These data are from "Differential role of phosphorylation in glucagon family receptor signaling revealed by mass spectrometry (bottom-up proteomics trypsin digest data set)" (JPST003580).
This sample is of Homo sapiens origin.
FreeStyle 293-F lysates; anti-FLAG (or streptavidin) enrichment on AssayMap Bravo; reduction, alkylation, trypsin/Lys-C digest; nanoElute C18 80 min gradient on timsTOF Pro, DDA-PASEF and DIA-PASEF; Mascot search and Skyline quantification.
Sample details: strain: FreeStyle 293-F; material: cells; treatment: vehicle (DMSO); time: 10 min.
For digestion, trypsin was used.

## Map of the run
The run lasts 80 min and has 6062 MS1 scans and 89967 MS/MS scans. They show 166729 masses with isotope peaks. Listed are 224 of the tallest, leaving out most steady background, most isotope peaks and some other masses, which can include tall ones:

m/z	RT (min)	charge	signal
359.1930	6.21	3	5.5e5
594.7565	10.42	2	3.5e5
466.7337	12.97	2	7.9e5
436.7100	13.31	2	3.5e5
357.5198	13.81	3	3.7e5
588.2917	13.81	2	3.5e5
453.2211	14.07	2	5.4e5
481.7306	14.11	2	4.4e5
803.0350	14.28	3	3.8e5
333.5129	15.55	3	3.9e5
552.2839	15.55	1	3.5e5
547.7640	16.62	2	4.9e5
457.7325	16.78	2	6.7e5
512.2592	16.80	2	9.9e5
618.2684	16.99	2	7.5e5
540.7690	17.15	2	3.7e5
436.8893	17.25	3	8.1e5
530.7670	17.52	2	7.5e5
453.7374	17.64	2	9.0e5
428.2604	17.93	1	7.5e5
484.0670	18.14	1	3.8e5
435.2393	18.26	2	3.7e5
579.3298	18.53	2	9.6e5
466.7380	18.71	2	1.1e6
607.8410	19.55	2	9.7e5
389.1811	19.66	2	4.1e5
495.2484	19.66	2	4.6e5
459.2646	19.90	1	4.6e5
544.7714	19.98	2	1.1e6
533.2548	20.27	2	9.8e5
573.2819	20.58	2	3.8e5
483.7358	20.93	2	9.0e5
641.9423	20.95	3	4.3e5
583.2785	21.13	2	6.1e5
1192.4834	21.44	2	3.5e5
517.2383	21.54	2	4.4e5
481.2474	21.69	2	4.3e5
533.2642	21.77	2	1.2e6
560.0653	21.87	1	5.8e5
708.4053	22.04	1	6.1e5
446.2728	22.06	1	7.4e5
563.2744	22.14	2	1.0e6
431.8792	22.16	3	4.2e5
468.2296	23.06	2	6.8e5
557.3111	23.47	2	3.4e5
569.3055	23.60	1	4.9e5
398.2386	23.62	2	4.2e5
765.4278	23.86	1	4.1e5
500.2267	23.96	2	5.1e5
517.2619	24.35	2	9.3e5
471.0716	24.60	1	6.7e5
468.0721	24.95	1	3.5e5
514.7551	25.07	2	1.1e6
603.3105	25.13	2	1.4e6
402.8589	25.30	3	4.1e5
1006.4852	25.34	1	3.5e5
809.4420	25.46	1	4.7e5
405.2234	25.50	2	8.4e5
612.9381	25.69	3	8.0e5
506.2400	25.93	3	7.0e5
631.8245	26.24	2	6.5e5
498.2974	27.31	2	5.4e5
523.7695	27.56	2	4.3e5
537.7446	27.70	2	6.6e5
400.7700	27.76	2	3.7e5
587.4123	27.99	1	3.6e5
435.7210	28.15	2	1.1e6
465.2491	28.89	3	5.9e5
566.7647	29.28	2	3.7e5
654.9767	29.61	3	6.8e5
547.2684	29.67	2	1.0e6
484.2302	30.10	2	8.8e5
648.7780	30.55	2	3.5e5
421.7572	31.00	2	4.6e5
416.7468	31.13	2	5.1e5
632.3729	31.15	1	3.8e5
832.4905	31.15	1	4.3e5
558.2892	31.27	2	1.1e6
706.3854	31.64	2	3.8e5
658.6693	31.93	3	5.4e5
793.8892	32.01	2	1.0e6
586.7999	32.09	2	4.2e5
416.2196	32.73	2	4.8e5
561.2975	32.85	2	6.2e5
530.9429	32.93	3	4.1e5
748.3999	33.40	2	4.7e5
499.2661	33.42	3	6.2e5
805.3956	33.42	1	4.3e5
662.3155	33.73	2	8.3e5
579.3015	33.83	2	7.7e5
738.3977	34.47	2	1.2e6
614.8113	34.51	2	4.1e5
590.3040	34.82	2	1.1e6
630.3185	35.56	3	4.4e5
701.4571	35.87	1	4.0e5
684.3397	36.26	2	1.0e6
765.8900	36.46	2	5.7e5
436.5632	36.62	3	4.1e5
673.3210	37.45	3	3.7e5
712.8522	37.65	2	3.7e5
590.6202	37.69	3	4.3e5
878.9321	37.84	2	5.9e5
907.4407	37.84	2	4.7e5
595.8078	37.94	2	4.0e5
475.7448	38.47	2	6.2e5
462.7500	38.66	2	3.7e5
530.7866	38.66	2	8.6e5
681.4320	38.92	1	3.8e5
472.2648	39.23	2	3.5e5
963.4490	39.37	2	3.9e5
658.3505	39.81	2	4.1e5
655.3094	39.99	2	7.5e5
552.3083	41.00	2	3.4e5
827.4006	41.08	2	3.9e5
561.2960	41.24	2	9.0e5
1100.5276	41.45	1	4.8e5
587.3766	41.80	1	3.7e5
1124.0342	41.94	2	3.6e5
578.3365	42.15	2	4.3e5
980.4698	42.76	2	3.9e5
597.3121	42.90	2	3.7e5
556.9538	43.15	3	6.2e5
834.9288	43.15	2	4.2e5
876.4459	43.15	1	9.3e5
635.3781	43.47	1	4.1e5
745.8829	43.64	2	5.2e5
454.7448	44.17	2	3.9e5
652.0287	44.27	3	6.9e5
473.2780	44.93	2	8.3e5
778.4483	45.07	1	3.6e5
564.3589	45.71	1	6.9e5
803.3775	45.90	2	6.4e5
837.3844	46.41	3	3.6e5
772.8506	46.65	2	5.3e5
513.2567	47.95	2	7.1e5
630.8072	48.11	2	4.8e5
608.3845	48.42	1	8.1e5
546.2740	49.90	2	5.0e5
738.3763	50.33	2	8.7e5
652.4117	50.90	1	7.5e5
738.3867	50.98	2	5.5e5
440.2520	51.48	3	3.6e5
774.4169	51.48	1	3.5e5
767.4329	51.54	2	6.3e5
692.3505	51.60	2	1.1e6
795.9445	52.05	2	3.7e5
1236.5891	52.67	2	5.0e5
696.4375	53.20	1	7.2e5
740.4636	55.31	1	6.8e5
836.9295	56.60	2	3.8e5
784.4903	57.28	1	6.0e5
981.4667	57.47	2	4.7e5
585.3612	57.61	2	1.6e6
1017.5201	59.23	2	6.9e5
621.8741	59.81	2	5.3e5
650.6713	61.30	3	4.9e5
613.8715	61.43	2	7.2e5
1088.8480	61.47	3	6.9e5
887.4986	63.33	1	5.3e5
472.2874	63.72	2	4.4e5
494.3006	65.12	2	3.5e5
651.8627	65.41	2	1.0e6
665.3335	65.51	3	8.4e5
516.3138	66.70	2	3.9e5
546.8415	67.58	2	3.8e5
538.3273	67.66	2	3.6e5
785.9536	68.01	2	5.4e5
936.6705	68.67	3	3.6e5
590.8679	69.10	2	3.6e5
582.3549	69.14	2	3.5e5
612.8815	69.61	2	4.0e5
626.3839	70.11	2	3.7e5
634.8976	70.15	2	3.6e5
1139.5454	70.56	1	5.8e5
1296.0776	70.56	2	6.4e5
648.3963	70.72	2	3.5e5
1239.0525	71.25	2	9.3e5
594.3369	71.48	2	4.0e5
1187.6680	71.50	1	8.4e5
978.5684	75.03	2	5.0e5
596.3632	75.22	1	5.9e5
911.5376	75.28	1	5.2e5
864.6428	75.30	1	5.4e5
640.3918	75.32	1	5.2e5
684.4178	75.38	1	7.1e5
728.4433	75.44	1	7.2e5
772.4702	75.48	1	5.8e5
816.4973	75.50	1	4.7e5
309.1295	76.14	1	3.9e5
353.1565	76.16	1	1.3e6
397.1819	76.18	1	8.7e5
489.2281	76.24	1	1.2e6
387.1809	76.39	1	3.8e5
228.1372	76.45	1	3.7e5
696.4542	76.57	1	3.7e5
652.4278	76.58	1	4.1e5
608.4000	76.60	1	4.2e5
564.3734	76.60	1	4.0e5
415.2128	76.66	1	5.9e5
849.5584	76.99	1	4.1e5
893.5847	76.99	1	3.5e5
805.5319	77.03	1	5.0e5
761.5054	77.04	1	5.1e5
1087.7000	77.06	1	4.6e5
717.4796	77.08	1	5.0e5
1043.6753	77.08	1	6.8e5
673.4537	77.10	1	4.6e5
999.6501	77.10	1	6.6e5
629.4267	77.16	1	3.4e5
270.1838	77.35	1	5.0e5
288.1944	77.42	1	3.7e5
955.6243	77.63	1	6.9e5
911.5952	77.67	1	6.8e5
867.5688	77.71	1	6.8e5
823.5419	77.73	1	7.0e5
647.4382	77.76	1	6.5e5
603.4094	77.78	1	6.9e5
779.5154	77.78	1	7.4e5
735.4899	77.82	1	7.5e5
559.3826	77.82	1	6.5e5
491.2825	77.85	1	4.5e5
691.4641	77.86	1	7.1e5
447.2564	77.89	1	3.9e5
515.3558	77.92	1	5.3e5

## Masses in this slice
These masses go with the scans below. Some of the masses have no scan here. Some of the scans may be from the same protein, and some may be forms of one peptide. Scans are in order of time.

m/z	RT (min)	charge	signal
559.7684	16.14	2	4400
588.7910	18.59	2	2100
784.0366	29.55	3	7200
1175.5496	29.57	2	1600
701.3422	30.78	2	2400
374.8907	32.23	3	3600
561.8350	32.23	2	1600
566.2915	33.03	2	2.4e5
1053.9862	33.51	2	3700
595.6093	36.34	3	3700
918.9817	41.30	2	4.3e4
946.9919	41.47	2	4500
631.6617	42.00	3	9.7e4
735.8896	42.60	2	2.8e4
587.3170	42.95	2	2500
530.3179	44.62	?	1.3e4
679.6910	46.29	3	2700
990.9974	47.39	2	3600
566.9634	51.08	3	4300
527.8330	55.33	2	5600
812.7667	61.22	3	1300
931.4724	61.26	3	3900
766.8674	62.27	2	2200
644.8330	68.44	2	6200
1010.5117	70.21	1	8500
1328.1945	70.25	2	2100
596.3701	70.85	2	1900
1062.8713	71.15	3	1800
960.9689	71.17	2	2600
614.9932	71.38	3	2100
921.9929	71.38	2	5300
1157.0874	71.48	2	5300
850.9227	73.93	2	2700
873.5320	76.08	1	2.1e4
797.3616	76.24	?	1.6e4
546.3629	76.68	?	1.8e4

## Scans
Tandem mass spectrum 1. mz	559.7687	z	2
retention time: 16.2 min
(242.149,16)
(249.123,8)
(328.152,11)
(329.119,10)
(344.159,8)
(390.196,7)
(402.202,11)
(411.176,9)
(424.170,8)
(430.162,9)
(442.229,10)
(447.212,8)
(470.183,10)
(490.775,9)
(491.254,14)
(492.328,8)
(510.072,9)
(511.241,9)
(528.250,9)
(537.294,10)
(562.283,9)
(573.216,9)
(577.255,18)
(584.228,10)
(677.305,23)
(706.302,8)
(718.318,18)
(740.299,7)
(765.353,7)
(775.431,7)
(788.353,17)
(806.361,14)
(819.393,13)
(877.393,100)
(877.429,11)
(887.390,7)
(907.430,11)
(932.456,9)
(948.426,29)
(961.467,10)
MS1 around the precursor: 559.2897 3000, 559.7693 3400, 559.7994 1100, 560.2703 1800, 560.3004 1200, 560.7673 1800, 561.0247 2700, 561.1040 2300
Best match: [Carbamidomethyl]-LAAEDATNEK (prob. 85%)
Labelled peaks: 390.196: y3 +NEK; 491.254: y4 +T; 562.283: y5 +A; 677.305: y6 +D; 806.361: y7 +E; 877.393: y8 +A; 948.426: y9 +A; 242.149: b2 +[Carbamidomethyl]-LA; 442.229: b4 +AE; 788.353: y7-18

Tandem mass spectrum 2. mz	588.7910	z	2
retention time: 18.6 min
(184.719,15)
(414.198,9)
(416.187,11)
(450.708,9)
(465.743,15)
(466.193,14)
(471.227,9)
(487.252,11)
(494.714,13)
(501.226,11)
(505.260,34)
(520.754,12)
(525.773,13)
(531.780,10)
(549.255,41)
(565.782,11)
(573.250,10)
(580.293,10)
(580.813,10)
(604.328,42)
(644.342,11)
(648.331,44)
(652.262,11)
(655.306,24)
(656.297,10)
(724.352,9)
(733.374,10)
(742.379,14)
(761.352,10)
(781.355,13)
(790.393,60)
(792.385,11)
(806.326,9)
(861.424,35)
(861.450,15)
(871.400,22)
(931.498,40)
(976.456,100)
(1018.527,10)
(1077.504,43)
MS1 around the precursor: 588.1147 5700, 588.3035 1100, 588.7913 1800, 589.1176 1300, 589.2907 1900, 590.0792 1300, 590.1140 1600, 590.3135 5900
Best match: VTDAGEVTEAGK (prob. 99%)
Labelled peaks: 505.260: y5; 604.328: y6 +V; 733.374: y7 +E; 790.393: y8 +G; 861.424: y9 +A; 976.456: y10 +D; 1077.504: y11 +T; 573.250: b6; 487.252: y5-18

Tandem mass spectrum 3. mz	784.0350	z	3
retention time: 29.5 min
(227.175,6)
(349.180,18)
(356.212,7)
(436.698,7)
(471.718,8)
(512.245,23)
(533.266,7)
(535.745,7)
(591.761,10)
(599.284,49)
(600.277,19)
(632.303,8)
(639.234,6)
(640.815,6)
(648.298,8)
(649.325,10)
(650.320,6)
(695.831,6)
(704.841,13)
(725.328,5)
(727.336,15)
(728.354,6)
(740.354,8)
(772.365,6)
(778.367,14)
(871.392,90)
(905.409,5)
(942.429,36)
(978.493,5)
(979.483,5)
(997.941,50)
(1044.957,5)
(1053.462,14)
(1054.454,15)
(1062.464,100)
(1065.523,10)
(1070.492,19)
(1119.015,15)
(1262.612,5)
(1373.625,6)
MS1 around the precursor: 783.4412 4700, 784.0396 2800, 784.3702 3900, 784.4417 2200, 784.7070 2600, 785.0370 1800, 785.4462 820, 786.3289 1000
Best match: LLEGEDAHLSSQQASGQSYSSR (prob. 99%)
Labelled peaks: 349.180: y3 +SSR; 512.245: y4 +Y; 599.284: y5 +S; 727.336: y6 +Q; 871.392: y8 +SG; 942.429: y9 +A; 471.718: y9(2+); 1070.492: y10 +Q; 535.745: y10(2+); 997.941: y19(2+); 1062.464: y20(2+) +E; 1119.015: y21(2+) +L; 227.175: b2 +LL; 356.212: b3 +E; 728.354: b7; 978.493: b9 +HL; 1065.523: b10 +S; 533.266: b10(2+); 640.815: b12(2+) +SQ; 704.841: b13(2+) +Q; 740.354: b14(2+) +A; 1044.957: b20(2+); 1053.462: y10-17; 1262.612: b12-18; 632.303: b12-17(2+); 695.831: b13-18(2+); 778.367: precursor-17(3+)

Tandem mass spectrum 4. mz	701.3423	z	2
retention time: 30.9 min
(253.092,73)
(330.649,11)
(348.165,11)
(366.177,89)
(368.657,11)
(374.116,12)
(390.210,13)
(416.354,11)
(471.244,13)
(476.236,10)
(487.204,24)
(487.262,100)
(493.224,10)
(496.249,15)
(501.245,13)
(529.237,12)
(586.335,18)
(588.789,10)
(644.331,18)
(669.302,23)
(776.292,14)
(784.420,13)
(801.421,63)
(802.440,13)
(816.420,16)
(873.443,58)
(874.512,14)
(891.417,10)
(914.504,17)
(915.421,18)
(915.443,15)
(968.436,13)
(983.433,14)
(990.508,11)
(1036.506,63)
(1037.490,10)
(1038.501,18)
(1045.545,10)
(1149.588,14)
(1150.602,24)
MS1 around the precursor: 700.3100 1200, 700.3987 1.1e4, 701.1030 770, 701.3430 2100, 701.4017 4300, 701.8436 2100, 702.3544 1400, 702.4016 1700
Best match: DHLYGTLDPNTR (prob. 99%)
Labelled peaks: 390.210: y3 +NTR; 487.262: y4 +P; 816.420: y7 +TLD; 873.443: y8 +G; 1036.506: y9 +Y; 1149.588: y10 +L; 253.092: b2 +DH; 366.177: b3 +L; 529.237: b4 +Y; 915.421: b8; 348.165: b3-18; 669.302: b6-18; 501.245: a4

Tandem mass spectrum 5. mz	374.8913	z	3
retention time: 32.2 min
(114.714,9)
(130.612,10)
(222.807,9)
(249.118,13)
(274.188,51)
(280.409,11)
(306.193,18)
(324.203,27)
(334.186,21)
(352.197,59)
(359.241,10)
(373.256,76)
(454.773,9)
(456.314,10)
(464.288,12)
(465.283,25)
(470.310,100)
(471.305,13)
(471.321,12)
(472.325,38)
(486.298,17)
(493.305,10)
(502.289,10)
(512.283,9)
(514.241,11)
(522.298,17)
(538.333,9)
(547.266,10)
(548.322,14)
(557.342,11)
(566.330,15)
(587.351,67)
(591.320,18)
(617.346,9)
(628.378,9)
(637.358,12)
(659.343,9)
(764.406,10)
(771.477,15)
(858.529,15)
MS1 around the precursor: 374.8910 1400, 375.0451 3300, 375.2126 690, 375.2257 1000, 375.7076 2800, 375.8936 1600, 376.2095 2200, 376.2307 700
Best match: TIHLTSPVVR (prob. 99%)
Labelled peaks: 274.188: y2 +VR; 373.256: y3 +V; 470.310: y4 +P; 557.342: y5 +S; 771.477: y7 +LT; 454.773: y8(2+) +H; 352.197: b3 +TIH; 465.283: b4 +L; 566.330: b5 +T; 334.186: b3-18; 548.322: b5-18; 324.203: a3; 538.333: a5

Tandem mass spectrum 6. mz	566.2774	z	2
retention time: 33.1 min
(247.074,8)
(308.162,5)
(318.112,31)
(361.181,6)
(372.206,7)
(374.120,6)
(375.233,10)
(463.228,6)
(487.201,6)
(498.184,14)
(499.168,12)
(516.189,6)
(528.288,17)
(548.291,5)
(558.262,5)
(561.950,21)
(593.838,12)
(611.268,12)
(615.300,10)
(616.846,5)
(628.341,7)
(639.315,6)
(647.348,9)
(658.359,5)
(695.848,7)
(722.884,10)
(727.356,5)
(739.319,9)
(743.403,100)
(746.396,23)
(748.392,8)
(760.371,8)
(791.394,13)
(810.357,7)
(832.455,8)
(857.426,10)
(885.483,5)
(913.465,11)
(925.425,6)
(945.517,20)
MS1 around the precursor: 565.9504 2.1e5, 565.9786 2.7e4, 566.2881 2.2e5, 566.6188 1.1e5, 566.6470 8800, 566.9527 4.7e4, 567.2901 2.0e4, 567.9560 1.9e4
Best match: MDAAPGVDLSR (prob. 55%)
Labelled peaks: 375.233: y3 +LSR; 743.403: y7; 372.206: y7(2+); 885.483: y9 +AA; 247.074: b2 +MD; 318.112: b3 +A; 628.341: y6-18

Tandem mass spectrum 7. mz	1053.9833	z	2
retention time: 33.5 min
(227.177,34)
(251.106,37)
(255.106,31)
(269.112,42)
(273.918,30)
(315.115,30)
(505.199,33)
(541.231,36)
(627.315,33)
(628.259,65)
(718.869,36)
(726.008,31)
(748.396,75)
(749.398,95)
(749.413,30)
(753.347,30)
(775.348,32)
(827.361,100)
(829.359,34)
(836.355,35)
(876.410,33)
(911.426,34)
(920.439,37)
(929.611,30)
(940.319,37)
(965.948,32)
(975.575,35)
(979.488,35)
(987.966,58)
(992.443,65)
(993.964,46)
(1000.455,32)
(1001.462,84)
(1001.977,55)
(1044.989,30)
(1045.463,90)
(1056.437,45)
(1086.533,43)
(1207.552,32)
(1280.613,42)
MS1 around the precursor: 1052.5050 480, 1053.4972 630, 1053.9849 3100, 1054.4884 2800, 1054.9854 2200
Against scan 3, the neutral mass is about 243.13 Da lighter. Shared peaks include that scan's b2. Shifted by that mass: scan 3's y4 to 269.112 (y2 here), y8 to 628.259 (y6 here), y10 to 827.361 (y8 here).
Best match: LLEGEDAHLSSQQASGQSYS (prob. 90%)
Labelled peaks: 269.112: y2 +YS; 541.231: y5 +GQS; 628.259: y6 +S; 827.361: y8 +QA; 227.177: b2 +LL; 1280.613: b12; 876.410: b17(2+); 1001.462: b19(2+) +SY; 251.106: y2-18; 775.348: b15-17(2+); 911.426: b18-17(2+); 992.443: b19-18(2+); 1044.989: precursor-18(2+); 1045.463: precursor-17(2+)

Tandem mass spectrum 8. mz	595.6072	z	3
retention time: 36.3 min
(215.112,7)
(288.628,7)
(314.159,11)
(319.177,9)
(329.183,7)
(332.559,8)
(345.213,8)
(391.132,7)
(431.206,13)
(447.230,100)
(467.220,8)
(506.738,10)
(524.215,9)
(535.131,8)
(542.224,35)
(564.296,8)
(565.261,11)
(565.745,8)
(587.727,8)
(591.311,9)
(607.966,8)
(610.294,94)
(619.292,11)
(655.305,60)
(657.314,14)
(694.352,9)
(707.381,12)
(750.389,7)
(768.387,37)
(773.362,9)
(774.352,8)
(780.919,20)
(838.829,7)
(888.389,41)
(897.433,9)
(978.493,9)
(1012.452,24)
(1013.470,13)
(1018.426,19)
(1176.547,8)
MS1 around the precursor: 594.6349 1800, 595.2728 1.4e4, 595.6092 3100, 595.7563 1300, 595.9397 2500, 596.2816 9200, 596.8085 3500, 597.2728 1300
Best match: STHSELLEDYYQSGR (prob. 99%)
Labelled peaks: 319.177: y3 +SGR; 447.230: y4 +Q; 610.294: y5 +Y; 773.362: y6 +Y; 888.389: y7 +D; 542.224: b5; 655.305: b6 +L; 768.387: b7 +L; 897.433: b8 +E; 1012.452: b9 +D; 506.738: b9(2+); 215.112: y2-17; 524.215: b5-18; 750.389: b7-18

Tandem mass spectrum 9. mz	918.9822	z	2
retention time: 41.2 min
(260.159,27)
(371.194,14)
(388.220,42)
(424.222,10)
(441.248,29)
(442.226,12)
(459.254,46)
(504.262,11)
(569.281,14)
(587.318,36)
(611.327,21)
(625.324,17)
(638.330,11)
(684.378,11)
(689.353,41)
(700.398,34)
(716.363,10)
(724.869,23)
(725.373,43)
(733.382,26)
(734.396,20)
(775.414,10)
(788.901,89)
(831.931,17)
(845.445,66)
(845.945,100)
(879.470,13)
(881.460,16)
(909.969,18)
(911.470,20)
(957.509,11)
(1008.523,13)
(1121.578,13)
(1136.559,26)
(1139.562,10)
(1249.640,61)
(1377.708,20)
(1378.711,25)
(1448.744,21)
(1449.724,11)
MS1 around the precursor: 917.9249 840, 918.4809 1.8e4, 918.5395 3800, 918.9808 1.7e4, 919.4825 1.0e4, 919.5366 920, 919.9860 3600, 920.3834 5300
Best match: SVSGKQIC[Carbamidomethyl]NLKC[Carbamidomethyl]SNLK as its M+1 isotope (prob. 50%)
Labelled peaks: 1136.559: y9; 1249.640: y10 +I; 625.324: y10(2+); 1377.708: y11 +Q; 689.353: y11(2+); 459.254: b5; 587.318: b6 +Q; 700.398: b7 +I; 845.445: y7-17; 441.248: b5-18; 442.226: b5-17; 909.969: precursor-17(2+); 1378.711: y11 13C

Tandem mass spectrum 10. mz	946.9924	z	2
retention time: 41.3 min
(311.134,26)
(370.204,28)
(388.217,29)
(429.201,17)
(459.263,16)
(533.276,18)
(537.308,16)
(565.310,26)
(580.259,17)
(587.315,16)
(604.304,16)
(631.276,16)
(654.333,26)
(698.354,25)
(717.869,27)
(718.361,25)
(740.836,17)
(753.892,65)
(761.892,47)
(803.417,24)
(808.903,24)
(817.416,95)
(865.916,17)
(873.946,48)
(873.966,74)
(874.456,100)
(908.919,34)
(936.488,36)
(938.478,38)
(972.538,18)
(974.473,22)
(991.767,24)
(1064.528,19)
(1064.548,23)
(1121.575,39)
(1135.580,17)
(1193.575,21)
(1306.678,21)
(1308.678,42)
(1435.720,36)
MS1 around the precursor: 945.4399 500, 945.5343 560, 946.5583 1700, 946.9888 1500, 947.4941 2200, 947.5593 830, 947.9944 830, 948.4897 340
Best match: SVSGKQIC[Carbamidomethyl]NLK[Carbamidomethyl]C[Carbamidomethyl]SNLK (prob. 35%)
Labelled peaks: 1193.575: y9; 1306.678: y10 +I; 717.869: y11(2+) +Q; 459.263: b5; 587.315: b6 +Q; 974.473: b9 +IC[Carbamidomethyl]N; 817.416: b14(2+); 873.946: b15(2+) +L; 938.478: precursor-17(2+)

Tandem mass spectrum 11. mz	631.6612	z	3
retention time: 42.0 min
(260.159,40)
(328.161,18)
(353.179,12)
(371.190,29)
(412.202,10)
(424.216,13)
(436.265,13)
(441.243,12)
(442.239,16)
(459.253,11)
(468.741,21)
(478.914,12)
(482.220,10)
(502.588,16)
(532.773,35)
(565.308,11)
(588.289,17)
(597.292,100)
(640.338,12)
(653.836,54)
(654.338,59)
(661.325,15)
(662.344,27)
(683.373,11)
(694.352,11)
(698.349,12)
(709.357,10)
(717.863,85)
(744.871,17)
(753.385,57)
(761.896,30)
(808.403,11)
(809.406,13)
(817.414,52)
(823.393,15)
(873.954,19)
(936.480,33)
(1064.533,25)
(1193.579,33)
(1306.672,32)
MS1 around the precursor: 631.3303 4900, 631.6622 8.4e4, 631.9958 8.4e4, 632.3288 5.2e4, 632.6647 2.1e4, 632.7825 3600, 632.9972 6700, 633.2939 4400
Best match: SVSGKQIC[Carbamidomethyl]NLK[Carbamidomethyl]C[Carbamidomethyl]SNLK (prob. 35%)
Labelled peaks: 1193.579: y9; 597.292: y9(2+); 1306.672: y10 +I; 653.836: y10(2+); 717.863: y11(2+) +Q; 459.253: b5; 588.289: y9-18(2+); 709.357: y11-17(2+); 441.243: b5-18; 683.373: b7-17; 654.338: y10(2+) 13C

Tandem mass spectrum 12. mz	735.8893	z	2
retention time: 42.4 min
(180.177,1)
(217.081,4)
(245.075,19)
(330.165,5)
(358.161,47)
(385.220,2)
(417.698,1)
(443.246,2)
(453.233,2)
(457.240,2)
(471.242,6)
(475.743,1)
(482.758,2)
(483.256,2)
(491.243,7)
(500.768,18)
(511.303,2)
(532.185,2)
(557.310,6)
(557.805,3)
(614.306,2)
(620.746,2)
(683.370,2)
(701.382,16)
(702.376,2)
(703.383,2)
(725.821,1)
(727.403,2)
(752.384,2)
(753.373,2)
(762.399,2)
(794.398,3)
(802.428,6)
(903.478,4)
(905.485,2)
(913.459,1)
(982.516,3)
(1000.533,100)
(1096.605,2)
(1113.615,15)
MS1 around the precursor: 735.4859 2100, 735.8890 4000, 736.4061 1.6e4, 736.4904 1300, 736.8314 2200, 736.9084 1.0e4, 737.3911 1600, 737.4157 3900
Best match: DEILPTTPISEQK (prob. 99%)
Labelled peaks: 491.243: y4; 701.382: y6 +PI; 802.428: y7 +T; 903.478: y8 +T; 1000.533: y9 +P; 500.768: y9(2+); 1113.615: y10 +L; 557.310: y10(2+); 245.075: b2 +DE; 358.161: b3 +I; 471.242: b4 +L; 683.370: y6-18; 982.516: y9-18; 453.233: b4-18; 752.384: b7-18; 217.081: a2; 330.165: a3; 443.246: a4

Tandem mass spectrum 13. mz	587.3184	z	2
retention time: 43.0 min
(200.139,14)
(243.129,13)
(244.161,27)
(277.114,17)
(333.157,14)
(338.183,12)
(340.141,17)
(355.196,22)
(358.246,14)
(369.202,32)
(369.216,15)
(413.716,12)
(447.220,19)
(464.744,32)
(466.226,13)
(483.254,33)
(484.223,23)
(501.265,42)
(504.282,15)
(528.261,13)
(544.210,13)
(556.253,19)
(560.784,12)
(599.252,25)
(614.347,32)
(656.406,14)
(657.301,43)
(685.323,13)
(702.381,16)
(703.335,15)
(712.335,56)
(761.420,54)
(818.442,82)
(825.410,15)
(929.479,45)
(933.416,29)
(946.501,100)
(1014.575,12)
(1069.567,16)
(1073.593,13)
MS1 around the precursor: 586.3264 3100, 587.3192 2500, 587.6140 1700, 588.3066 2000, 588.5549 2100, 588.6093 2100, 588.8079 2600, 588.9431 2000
Best match: NLQGFLEQPK (prob. 99%)
Labelled peaks: 244.161: y2 +PK; 501.265: y4 +EQ; 614.347: y5 +L; 761.420: y6 +F; 818.442: y7 +G; 946.501: y8 +Q; 355.196: y3-17; 483.254: y4-18; 929.479: y8-17; 464.744: y8-18(2+); 338.183: b3-18; 200.139: a2; 333.157: internal-QGF; 447.220: internal-GFLE

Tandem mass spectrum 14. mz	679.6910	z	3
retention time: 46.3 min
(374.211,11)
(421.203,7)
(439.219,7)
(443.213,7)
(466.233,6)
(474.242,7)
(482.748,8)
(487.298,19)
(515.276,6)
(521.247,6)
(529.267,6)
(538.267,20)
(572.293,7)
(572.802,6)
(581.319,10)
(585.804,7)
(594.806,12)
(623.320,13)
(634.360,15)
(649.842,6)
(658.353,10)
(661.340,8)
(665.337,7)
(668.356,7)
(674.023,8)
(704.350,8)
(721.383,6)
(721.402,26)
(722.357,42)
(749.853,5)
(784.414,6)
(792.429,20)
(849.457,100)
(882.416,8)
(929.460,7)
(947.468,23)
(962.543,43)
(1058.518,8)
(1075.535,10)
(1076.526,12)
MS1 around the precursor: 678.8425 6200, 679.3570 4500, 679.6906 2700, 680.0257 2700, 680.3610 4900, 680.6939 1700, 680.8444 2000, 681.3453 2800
Best match: QHLGATGGPGAQLGASFLQAR (prob. 98%)
Labelled peaks: 374.211: y3 +QAR; 487.298: y4 +L; 634.360: y5 +F; 721.402: y6 +S; 792.429: y7 +A; 849.457: y8 +G; 962.543: y9 +L; 581.319: y11(2+) +AQ; 658.353: y13(2+) +PG; 665.337: b7; 722.357: b8 +G; 947.468: b11 +PGA; 474.242: b11(2+); 1075.535: b12 +Q; 538.267: b12(2+); 594.806: b13(2+) +L; 623.320: b14(2+) +G; 572.802: y11-17(2+); 704.350: b8-18; 929.460: b11-18; 1058.518: b12-17; 529.267: b12-18(2+); 585.804: b13-18(2+); 649.842: b15-18(2+); 674.023: precursor-17(3+)

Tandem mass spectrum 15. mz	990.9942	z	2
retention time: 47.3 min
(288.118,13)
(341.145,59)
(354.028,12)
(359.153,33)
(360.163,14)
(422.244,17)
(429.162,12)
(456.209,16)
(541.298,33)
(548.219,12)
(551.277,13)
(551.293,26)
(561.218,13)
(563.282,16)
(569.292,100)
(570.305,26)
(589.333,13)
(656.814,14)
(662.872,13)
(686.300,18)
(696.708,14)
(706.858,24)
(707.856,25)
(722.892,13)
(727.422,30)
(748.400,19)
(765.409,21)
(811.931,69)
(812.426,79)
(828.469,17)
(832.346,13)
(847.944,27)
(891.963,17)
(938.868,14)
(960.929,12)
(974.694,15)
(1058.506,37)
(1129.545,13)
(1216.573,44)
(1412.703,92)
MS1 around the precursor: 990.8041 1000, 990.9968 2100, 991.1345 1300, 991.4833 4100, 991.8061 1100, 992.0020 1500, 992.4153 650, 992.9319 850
Best match: AESAPLPVSADDTPEVLNR (prob. 99%)
Labelled peaks: 727.422: y6; 828.469: y7 +T; 1058.506: y9 +DD; 1129.545: y10 +A; 1216.573: y11 +S; 1412.703: y13 +PV; 706.858: y13(2+); 811.931: y15(2+) +PL; 288.118: b3 +AES; 359.153: b4 +A; 456.209: b5 +P; 569.292: b6 +L; 765.409: b8 +PV; 341.145: b4-18; 551.277: b6-18; 541.298: a6; 429.162: internal-DDTP; 812.426: y15(2+) 13C

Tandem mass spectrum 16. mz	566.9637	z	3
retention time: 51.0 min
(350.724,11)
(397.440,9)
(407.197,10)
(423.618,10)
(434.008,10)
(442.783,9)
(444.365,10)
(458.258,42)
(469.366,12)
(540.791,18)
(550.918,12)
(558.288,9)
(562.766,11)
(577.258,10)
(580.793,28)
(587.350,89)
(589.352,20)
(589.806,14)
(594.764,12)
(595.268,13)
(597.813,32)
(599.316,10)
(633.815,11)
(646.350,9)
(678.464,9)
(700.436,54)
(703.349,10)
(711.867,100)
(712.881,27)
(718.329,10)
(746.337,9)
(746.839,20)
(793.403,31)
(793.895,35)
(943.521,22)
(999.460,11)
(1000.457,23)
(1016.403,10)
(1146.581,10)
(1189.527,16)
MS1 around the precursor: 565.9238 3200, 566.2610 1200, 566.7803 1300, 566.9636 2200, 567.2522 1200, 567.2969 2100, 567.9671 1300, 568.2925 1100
Best match: LYDLNHNEIGELIR (prob. 99%)
Labelled peaks: 587.350: y5; 700.436: y6 +I; 350.724: y6(2+); 943.521: y8 +NE; 540.791: y9(2+) +H; 597.813: y10(2+) +N; 711.867: y12(2+) +DL; 793.403: y13(2+) +Y; 999.460: b8; 703.349: y12-17(2+)

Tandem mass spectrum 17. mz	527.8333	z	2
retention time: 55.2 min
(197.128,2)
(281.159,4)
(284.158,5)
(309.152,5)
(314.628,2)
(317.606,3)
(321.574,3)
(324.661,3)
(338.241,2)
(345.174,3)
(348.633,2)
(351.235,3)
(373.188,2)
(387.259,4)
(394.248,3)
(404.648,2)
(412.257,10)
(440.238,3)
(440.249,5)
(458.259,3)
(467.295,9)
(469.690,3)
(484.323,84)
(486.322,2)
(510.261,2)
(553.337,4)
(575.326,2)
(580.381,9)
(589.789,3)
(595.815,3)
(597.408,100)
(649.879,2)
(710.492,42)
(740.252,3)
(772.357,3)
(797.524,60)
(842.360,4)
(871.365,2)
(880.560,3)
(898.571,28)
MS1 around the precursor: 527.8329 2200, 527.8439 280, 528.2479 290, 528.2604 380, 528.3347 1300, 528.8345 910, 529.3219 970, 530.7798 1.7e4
Best match: GVTSILPVLR (prob. 99%)
Labelled peaks: 484.323: y4; 597.408: y5 +L; 710.492: y6 +I; 797.524: y7 +S; 898.571: y8 +T; 345.174: b4; 458.259: b5 +I; 467.295: y4-17; 580.381: y5-17; 440.249: b5-18; 553.337: b6-18; 197.128: internal-PV

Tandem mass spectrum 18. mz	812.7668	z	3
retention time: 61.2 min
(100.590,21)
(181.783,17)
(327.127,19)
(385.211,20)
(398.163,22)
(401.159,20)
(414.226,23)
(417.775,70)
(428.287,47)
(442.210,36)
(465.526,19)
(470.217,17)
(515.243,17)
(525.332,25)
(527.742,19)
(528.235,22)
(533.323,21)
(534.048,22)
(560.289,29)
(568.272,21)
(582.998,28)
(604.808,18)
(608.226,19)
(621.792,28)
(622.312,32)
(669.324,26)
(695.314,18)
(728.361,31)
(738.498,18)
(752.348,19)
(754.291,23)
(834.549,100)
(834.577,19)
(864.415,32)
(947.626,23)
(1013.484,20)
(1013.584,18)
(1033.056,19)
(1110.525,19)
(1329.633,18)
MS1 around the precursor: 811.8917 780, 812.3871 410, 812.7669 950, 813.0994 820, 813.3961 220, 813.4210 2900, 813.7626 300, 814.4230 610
Best match: STPSQQVQESVASC[Carbamidomethyl]LPPLVPAIK (prob. 60%)
Labelled peaks: 428.287: y4; 834.549: y8; 417.775: y8(2+); 947.626: y9 +L; 728.361: b7; 1329.633: b13

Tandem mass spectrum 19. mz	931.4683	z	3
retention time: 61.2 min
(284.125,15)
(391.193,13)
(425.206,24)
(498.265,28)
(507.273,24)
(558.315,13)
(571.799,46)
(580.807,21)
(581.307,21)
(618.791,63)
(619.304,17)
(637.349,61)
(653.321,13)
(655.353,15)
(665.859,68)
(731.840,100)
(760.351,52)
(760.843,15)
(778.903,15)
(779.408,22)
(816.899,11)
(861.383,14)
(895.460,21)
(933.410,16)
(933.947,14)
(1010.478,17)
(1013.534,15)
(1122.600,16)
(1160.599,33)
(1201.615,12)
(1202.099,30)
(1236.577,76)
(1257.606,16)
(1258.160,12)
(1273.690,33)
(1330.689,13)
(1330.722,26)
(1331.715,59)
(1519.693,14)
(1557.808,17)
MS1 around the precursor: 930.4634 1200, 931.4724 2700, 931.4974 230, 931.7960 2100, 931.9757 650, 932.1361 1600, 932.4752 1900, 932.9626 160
Best match: SVSRPQTGLSFLGPEPEDLEDLYSR (prob. 90%)
Labelled peaks: 653.321: y5; 895.460: y7 +LE; 1010.478: y8 +D; 1236.577: y10 +PE; 618.791: y10(2+); 731.840: y12(2+) +PE; 1519.693: y13 +G; 760.351: y13(2+); 816.899: y14(2+) +L; 933.947: y16(2+) +SF; 655.353: b6; 1013.534: b10; 507.273: b10(2+); 1160.599: b11 +F; 580.807: b11(2+); 1273.690: b12 +L; 637.349: b12(2+); 1330.722: b13 +G; 665.859: b13(2+); 778.903: b15(2+) +PE; 498.265: b10-18(2+); 571.799: b11-18(2+); 1257.606: b23-17(2+); 284.125: internal-GPE; 581.307: b11(2+) 13C; 779.408: b15(2+) 13C

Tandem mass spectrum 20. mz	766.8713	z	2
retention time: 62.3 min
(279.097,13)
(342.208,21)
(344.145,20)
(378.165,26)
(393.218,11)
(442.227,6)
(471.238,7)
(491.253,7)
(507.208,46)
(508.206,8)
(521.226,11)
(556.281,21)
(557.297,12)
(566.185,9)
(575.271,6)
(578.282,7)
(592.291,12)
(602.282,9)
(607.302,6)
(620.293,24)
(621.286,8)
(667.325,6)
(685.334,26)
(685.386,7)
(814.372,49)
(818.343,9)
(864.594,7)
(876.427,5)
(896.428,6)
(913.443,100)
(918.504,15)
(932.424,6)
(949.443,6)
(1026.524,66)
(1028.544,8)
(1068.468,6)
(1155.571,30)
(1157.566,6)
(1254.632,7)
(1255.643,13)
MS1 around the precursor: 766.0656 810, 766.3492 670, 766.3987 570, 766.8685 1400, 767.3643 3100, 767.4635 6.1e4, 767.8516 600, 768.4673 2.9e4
Best match: YDVEIVEEYFAR (prob. 99%)
Labelled peaks: 393.218: y3 +FAR; 556.281: y4 +Y; 685.334: y5 +E; 814.372: y6 +E; 913.443: y7 +V; 1026.524: y8 +I; 1155.571: y9 +E; 578.282: y9(2+); 1254.632: y10 +V; 279.097: b2 +YD; 378.165: b3 +V; 507.208: b4 +E; 620.293: b5 +I; 667.325: y5-18; 602.282: b5-18; 344.145: internal-DVE; 521.226: internal-VEEY

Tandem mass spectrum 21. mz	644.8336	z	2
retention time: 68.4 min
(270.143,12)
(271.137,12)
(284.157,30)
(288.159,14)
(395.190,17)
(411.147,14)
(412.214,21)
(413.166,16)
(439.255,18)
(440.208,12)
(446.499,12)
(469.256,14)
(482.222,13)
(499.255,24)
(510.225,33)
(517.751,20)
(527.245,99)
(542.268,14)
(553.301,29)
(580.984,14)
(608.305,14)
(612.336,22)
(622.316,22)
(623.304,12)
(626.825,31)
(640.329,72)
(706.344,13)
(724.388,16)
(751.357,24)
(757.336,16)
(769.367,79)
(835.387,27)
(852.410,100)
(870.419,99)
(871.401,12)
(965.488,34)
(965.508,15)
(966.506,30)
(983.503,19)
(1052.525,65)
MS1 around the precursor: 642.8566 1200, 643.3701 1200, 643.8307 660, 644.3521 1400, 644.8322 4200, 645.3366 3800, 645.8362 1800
Best match: SPENVIETISSL (prob. 85%)
Labelled peaks: 527.245: b5; 640.329: b6 +I; 769.367: b7 +E; 870.419: b8 +T; 983.503: b9 +I; 411.147: b4-17; 622.316: b6-18; 623.304: b6-17; 751.357: b7-18; 852.410: b8-18; 965.488: b9-18; 1052.525: b10-18; 612.336: a6; 553.301: internal-PENVI

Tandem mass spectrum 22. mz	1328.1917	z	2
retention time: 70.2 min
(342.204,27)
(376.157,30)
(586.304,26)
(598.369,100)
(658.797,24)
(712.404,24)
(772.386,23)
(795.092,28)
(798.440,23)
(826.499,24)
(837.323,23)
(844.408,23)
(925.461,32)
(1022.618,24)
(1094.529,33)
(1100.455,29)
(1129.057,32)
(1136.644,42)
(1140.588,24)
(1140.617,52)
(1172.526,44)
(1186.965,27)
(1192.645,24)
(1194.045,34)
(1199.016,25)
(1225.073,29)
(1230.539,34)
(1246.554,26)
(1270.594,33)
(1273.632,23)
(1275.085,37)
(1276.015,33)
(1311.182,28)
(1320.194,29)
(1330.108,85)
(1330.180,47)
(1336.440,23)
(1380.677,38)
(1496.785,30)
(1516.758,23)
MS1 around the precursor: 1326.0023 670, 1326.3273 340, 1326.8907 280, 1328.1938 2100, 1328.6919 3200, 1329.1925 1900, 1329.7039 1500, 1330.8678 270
Best match: [Carbamidomethyl]-FGNPLLVQDVESYDPVLNPVLNR (prob. 40%)
Labelled peaks: 598.369: y5; 712.404: y6 +N; 1136.644: y10; 376.157: b3 +[Carbamidomethyl]-FGN; 586.304: b5 +PL; 798.440: b7 +LV; 1140.617: b10 +QDV

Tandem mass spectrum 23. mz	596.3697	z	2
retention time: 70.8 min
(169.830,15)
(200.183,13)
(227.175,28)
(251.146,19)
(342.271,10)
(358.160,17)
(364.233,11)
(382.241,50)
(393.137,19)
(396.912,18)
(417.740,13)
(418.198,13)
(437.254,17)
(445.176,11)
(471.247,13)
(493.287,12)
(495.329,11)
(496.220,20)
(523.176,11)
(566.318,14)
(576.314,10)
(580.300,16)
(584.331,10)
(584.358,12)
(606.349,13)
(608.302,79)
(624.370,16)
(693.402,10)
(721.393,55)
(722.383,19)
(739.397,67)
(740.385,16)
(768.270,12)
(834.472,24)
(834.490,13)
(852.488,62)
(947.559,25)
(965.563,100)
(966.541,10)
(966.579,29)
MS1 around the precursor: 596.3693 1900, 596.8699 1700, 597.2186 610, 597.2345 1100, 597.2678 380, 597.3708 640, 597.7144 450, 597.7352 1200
Best match: LIILDEIHLL (prob. 50%) or ILIIDEIHLL (prob. 50%)
Leucine and isoleucine cannot be told apart here.
Labelled peaks, assuming the first: 382.241: y3 +HLL; 495.329: y4 +I; 624.370: y5 +E; 739.397: y6 +D; 852.488: y7 +L; 965.563: y8 +I; 227.175: b2 +LI; 947.559: b8; 364.233: y3-18; 721.393: y6-18; 834.472: y7-18; 417.740: y7-18(2+); 358.160: internal-LDE; 471.247: internal-ILDE

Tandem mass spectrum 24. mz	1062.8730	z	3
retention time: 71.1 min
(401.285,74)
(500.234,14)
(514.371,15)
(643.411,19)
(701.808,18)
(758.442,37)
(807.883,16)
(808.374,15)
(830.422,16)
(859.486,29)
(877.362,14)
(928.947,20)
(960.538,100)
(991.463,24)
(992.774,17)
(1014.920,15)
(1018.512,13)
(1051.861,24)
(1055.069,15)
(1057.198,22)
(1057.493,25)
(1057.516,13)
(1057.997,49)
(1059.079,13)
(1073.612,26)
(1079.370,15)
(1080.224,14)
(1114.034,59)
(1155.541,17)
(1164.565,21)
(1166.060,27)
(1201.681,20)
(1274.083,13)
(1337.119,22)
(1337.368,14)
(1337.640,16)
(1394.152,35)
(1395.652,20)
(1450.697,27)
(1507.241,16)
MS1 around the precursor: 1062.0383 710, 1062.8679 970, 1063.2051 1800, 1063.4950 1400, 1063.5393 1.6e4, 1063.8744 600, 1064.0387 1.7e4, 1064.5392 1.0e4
Best match: [Carbamidomethyl]-SSRPEFDWQDPLVLEEQLTTDEILIR (prob. 25%)
Labelled peaks: 401.285: y3 +LIR; 514.371: y4 +I; 643.411: y5 +E; 758.442: y6 +D; 859.486: y7 +T; 960.538: y8 +T; 1073.612: y9 +L; 1201.681: y10 +Q; 701.808: b11(2+); 807.883: b13(2+) +LV; 928.947: b15(2+) +LE; 1057.493: b17(2+) +EQ; 1114.034: b18(2+) +L; 1164.565: b19(2+) +T; 1337.119: b22(2+) +TDE; 1155.541: b19-18(2+); 1057.198: precursor-17(3+); 500.234: internal-LEEQ; 1057.997: b17(2+) 13C

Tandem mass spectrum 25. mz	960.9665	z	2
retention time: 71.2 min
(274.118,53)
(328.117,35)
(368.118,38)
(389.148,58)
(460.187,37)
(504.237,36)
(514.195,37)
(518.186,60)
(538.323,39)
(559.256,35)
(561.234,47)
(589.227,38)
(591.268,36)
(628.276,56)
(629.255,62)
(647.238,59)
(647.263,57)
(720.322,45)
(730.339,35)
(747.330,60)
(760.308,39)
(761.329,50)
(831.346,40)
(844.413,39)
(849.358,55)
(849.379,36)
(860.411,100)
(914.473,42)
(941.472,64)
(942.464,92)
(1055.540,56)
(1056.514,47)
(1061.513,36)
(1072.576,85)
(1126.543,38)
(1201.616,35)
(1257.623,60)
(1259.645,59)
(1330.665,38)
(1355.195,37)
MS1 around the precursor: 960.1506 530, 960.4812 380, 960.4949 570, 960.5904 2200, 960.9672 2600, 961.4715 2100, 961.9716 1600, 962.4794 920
Best match: LFNDSSPVVLEESWDAL (prob. 90%)
Labelled peaks: 504.237: y4; 591.268: y5 +S; 720.322: y6 +E; 849.358: y7 +E; 1061.513: y9 +VL; 1257.623: y11 +PV; 860.411: b8; 1072.576: b10 +VL; 1201.616: b11 +E; 1330.665: b12 +E; 831.346: y7-18; 559.256: b5-18; 647.263: b6-17; 941.472: b9-18; 942.464: b9-17; 1055.540: b10-17; 274.118: internal-SW; 518.186: internal-ESWD; 538.323: internal-PVVLE

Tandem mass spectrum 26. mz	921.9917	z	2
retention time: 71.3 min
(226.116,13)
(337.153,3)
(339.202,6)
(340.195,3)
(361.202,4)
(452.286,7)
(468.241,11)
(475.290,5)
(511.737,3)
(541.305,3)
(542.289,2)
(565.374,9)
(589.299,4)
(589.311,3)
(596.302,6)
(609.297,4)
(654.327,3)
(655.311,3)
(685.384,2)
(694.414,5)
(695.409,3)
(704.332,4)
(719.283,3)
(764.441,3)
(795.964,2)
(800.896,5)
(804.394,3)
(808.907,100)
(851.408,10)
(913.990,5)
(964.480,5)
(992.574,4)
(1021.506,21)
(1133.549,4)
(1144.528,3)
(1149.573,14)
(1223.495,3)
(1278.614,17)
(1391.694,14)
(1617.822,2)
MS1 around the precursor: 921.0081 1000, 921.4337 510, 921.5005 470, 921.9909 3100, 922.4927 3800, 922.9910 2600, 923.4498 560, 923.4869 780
Best match: LLPQLEQGLFDDLWR (prob. 99%)
Labelled peaks: 361.202: y2 +WR; 589.311: y4 +DL; 704.332: y5 +D; 851.408: y6 +F; 964.480: y7 +L; 1021.506: y8 +G; 1149.573: y9 +Q; 1278.614: y10 +E; 1391.694: y11 +L; 808.907: y13(2+) +PQ; 452.286: b4; 565.374: b5 +L; 694.414: b6 +E; 992.574: b9 +QGL; 226.116: internal-PQ; 339.202: internal-LPQ; 596.302: internal-PQLEQ

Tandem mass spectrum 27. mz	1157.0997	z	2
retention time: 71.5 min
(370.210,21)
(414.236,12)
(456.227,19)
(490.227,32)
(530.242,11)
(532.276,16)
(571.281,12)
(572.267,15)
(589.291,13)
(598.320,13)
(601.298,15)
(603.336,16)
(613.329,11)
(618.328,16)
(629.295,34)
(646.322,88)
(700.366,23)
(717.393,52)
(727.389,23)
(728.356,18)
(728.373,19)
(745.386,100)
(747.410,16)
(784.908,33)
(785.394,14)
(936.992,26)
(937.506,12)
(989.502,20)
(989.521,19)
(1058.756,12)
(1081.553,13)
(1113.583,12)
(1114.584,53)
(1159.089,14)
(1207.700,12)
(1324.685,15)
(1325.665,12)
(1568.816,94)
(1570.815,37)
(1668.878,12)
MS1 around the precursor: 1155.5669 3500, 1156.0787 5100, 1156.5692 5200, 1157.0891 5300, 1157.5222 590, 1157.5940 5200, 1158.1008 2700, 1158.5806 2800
Best match: VNVEFGVPFPNPANDLSDLLR (prob. 90%)
Labelled peaks: 603.336: y5; 1113.583: y10; 1324.685: y12 +PN; 1568.816: y14 +PF; 784.908: y14(2+); 589.291: b5; 646.322: b6 +G; 745.386: b7 +V; 989.502: b9 +PF; 571.281: b5-18; 572.267: b5-17; 629.295: b6-17; 727.389: b7-18; 728.356: b7-17; 618.328: a6; 717.393: a7; 490.227: internal-NVEF

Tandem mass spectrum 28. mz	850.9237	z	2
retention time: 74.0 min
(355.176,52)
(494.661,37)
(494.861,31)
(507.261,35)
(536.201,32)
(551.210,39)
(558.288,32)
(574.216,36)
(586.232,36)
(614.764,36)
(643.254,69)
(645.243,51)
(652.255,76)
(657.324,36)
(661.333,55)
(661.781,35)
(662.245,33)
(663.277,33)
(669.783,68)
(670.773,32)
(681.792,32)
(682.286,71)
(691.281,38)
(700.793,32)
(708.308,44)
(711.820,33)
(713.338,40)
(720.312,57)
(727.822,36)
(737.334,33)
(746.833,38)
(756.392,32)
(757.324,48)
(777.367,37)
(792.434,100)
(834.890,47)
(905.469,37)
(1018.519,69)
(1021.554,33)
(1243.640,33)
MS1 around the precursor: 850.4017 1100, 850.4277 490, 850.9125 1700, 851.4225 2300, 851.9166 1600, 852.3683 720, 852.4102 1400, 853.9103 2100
Best match: YPGVIYVPEPWAFY (prob. 45%)
Labelled peaks: 792.434: b7; 1018.519: b9 +PE

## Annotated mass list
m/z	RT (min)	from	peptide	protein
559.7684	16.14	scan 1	[Carbamidomethyl]-LAAEDATNEK	NEFL
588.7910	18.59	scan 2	VTDAGEVTEAGK	GCN1
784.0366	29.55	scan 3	LLEGEDAHLSSQQASGQSYSSR	KRT16 (or a close relative), a contaminant
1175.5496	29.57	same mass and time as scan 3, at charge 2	LLEGEDAHLSSQQASGQSYSSR	KRT16 (or a close relative), a contaminant
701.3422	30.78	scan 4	DHLYGTLDPNTR	DYNC1H1
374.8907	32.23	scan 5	TIHLTSPVVR	ILF3
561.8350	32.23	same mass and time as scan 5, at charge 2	TIHLTSPVVR	ILF3
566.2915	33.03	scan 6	MDAAPGVDLSR (uncertain)	KRT16 (or a close relative), a contaminant, if the peptide is right
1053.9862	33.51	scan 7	LLEGEDAHLSSQQASGQSYS	KRT16 (or a close relative), a contaminant
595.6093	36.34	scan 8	STHSELLEDYYQSGR	ABCD3
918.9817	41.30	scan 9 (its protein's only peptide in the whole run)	SVSGKQIC[Carbamidomethyl]NLKC[Carbamidomethyl]SNLK as its M+1 isotope (uncertain)	RAD51AP2, if the peptide is right (rests on one peptide)
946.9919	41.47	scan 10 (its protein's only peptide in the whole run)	SVSGKQIC[Carbamidomethyl]NLK[Carbamidomethyl]C[Carbamidomethyl]SNLK (only a guess)	RAD51AP2, if the peptide is right (rests on one peptide)
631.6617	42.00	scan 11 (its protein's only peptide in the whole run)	SVSGKQIC[Carbamidomethyl]NLK[Carbamidomethyl]C[Carbamidomethyl]SNLK (only a guess)	RAD51AP2, if the peptide is right (rests on one peptide)
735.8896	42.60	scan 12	DEILPTTPISEQK	RPS3
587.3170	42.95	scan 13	NLQGFLEQPK	UBR4
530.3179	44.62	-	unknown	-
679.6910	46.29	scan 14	QHLGATGGPGAQLGASFLQAR	CLN6
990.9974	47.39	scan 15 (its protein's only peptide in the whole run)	AESAPLPVSADDTPEVLNR	CDS2 (rests on one peptide)
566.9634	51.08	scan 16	LYDLNHNEIGELIR	SNRNP200
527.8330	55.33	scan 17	GVTSILPVLR	GCN1
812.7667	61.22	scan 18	STPSQQVQESVASC[Carbamidomethyl]LPPLVPAIK (uncertain)	GCN1, if the peptide is right
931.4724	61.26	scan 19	SVSRPQTGLSFLGPEPEDLEDLYSR	PSMC4
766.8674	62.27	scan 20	YDVEIVEEYFAR	UBR4
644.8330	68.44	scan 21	SPENVIETISSL	GCN1
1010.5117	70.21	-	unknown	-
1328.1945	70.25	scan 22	[Carbamidomethyl]-FGNPLLVQDVESYDPVLNPVLNR (only a guess)	DYNC1H1, if the peptide is right
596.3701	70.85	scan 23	LIILDEIHLL (I or L uncertain)	SNRNP200 (or a close relative)
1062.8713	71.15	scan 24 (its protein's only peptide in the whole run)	[Carbamidomethyl]-SSRPEFDWQDPLVLEEQLTTDEILIR (only a guess)	GCDH, if the peptide is right (rests on one peptide)
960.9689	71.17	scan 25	LFNDSSPVVLEESWDAL	GCN1
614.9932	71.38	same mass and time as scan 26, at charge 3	LLPQLEQGLFDDLWR	GCN1
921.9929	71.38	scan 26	LLPQLEQGLFDDLWR	GCN1
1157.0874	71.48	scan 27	VNVEFGVPFPNPANDLSDLLR	IRS4
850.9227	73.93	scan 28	YPGVIYVPEPWAFY (only a guess)	CLN6, if the peptide is right
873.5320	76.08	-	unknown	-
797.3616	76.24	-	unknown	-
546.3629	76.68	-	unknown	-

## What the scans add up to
- Scans 2, 17, 21, 25 and 26: 5 peptides of Stalled ribosome sensor GCN1 (GCN1, Q92616). These scans cover residues 273-284, 624-635, 1816-1830, 2200-2216 and 2260-2269 of its 2671 residues. Scan 18 may belong here too.
- Scans 3 and 7: 2 peptides of Keratin, type I cytoskeletal 16 (KRT16, P08779), a common contaminant. These scans cover residues 420-441 of its 473 residues. Scan 6 may belong here too.
- Scans 13 and 20: 2 peptides of E3 ubiquitin-protein ligase UBR4 (UBR4, Q5T4S7). These scans cover residues 1085-1096 and 5013-5022 of its 5183 residues.
- Scans 16 and 23: 2 peptides of U5 small nuclear ribonucleoprotein 200 kDa helicase (SNRNP200, O75643). These scans cover residues 611-620 and 1153-1166 of its 2136 residues. 1 of the peptides could also come from a close relative.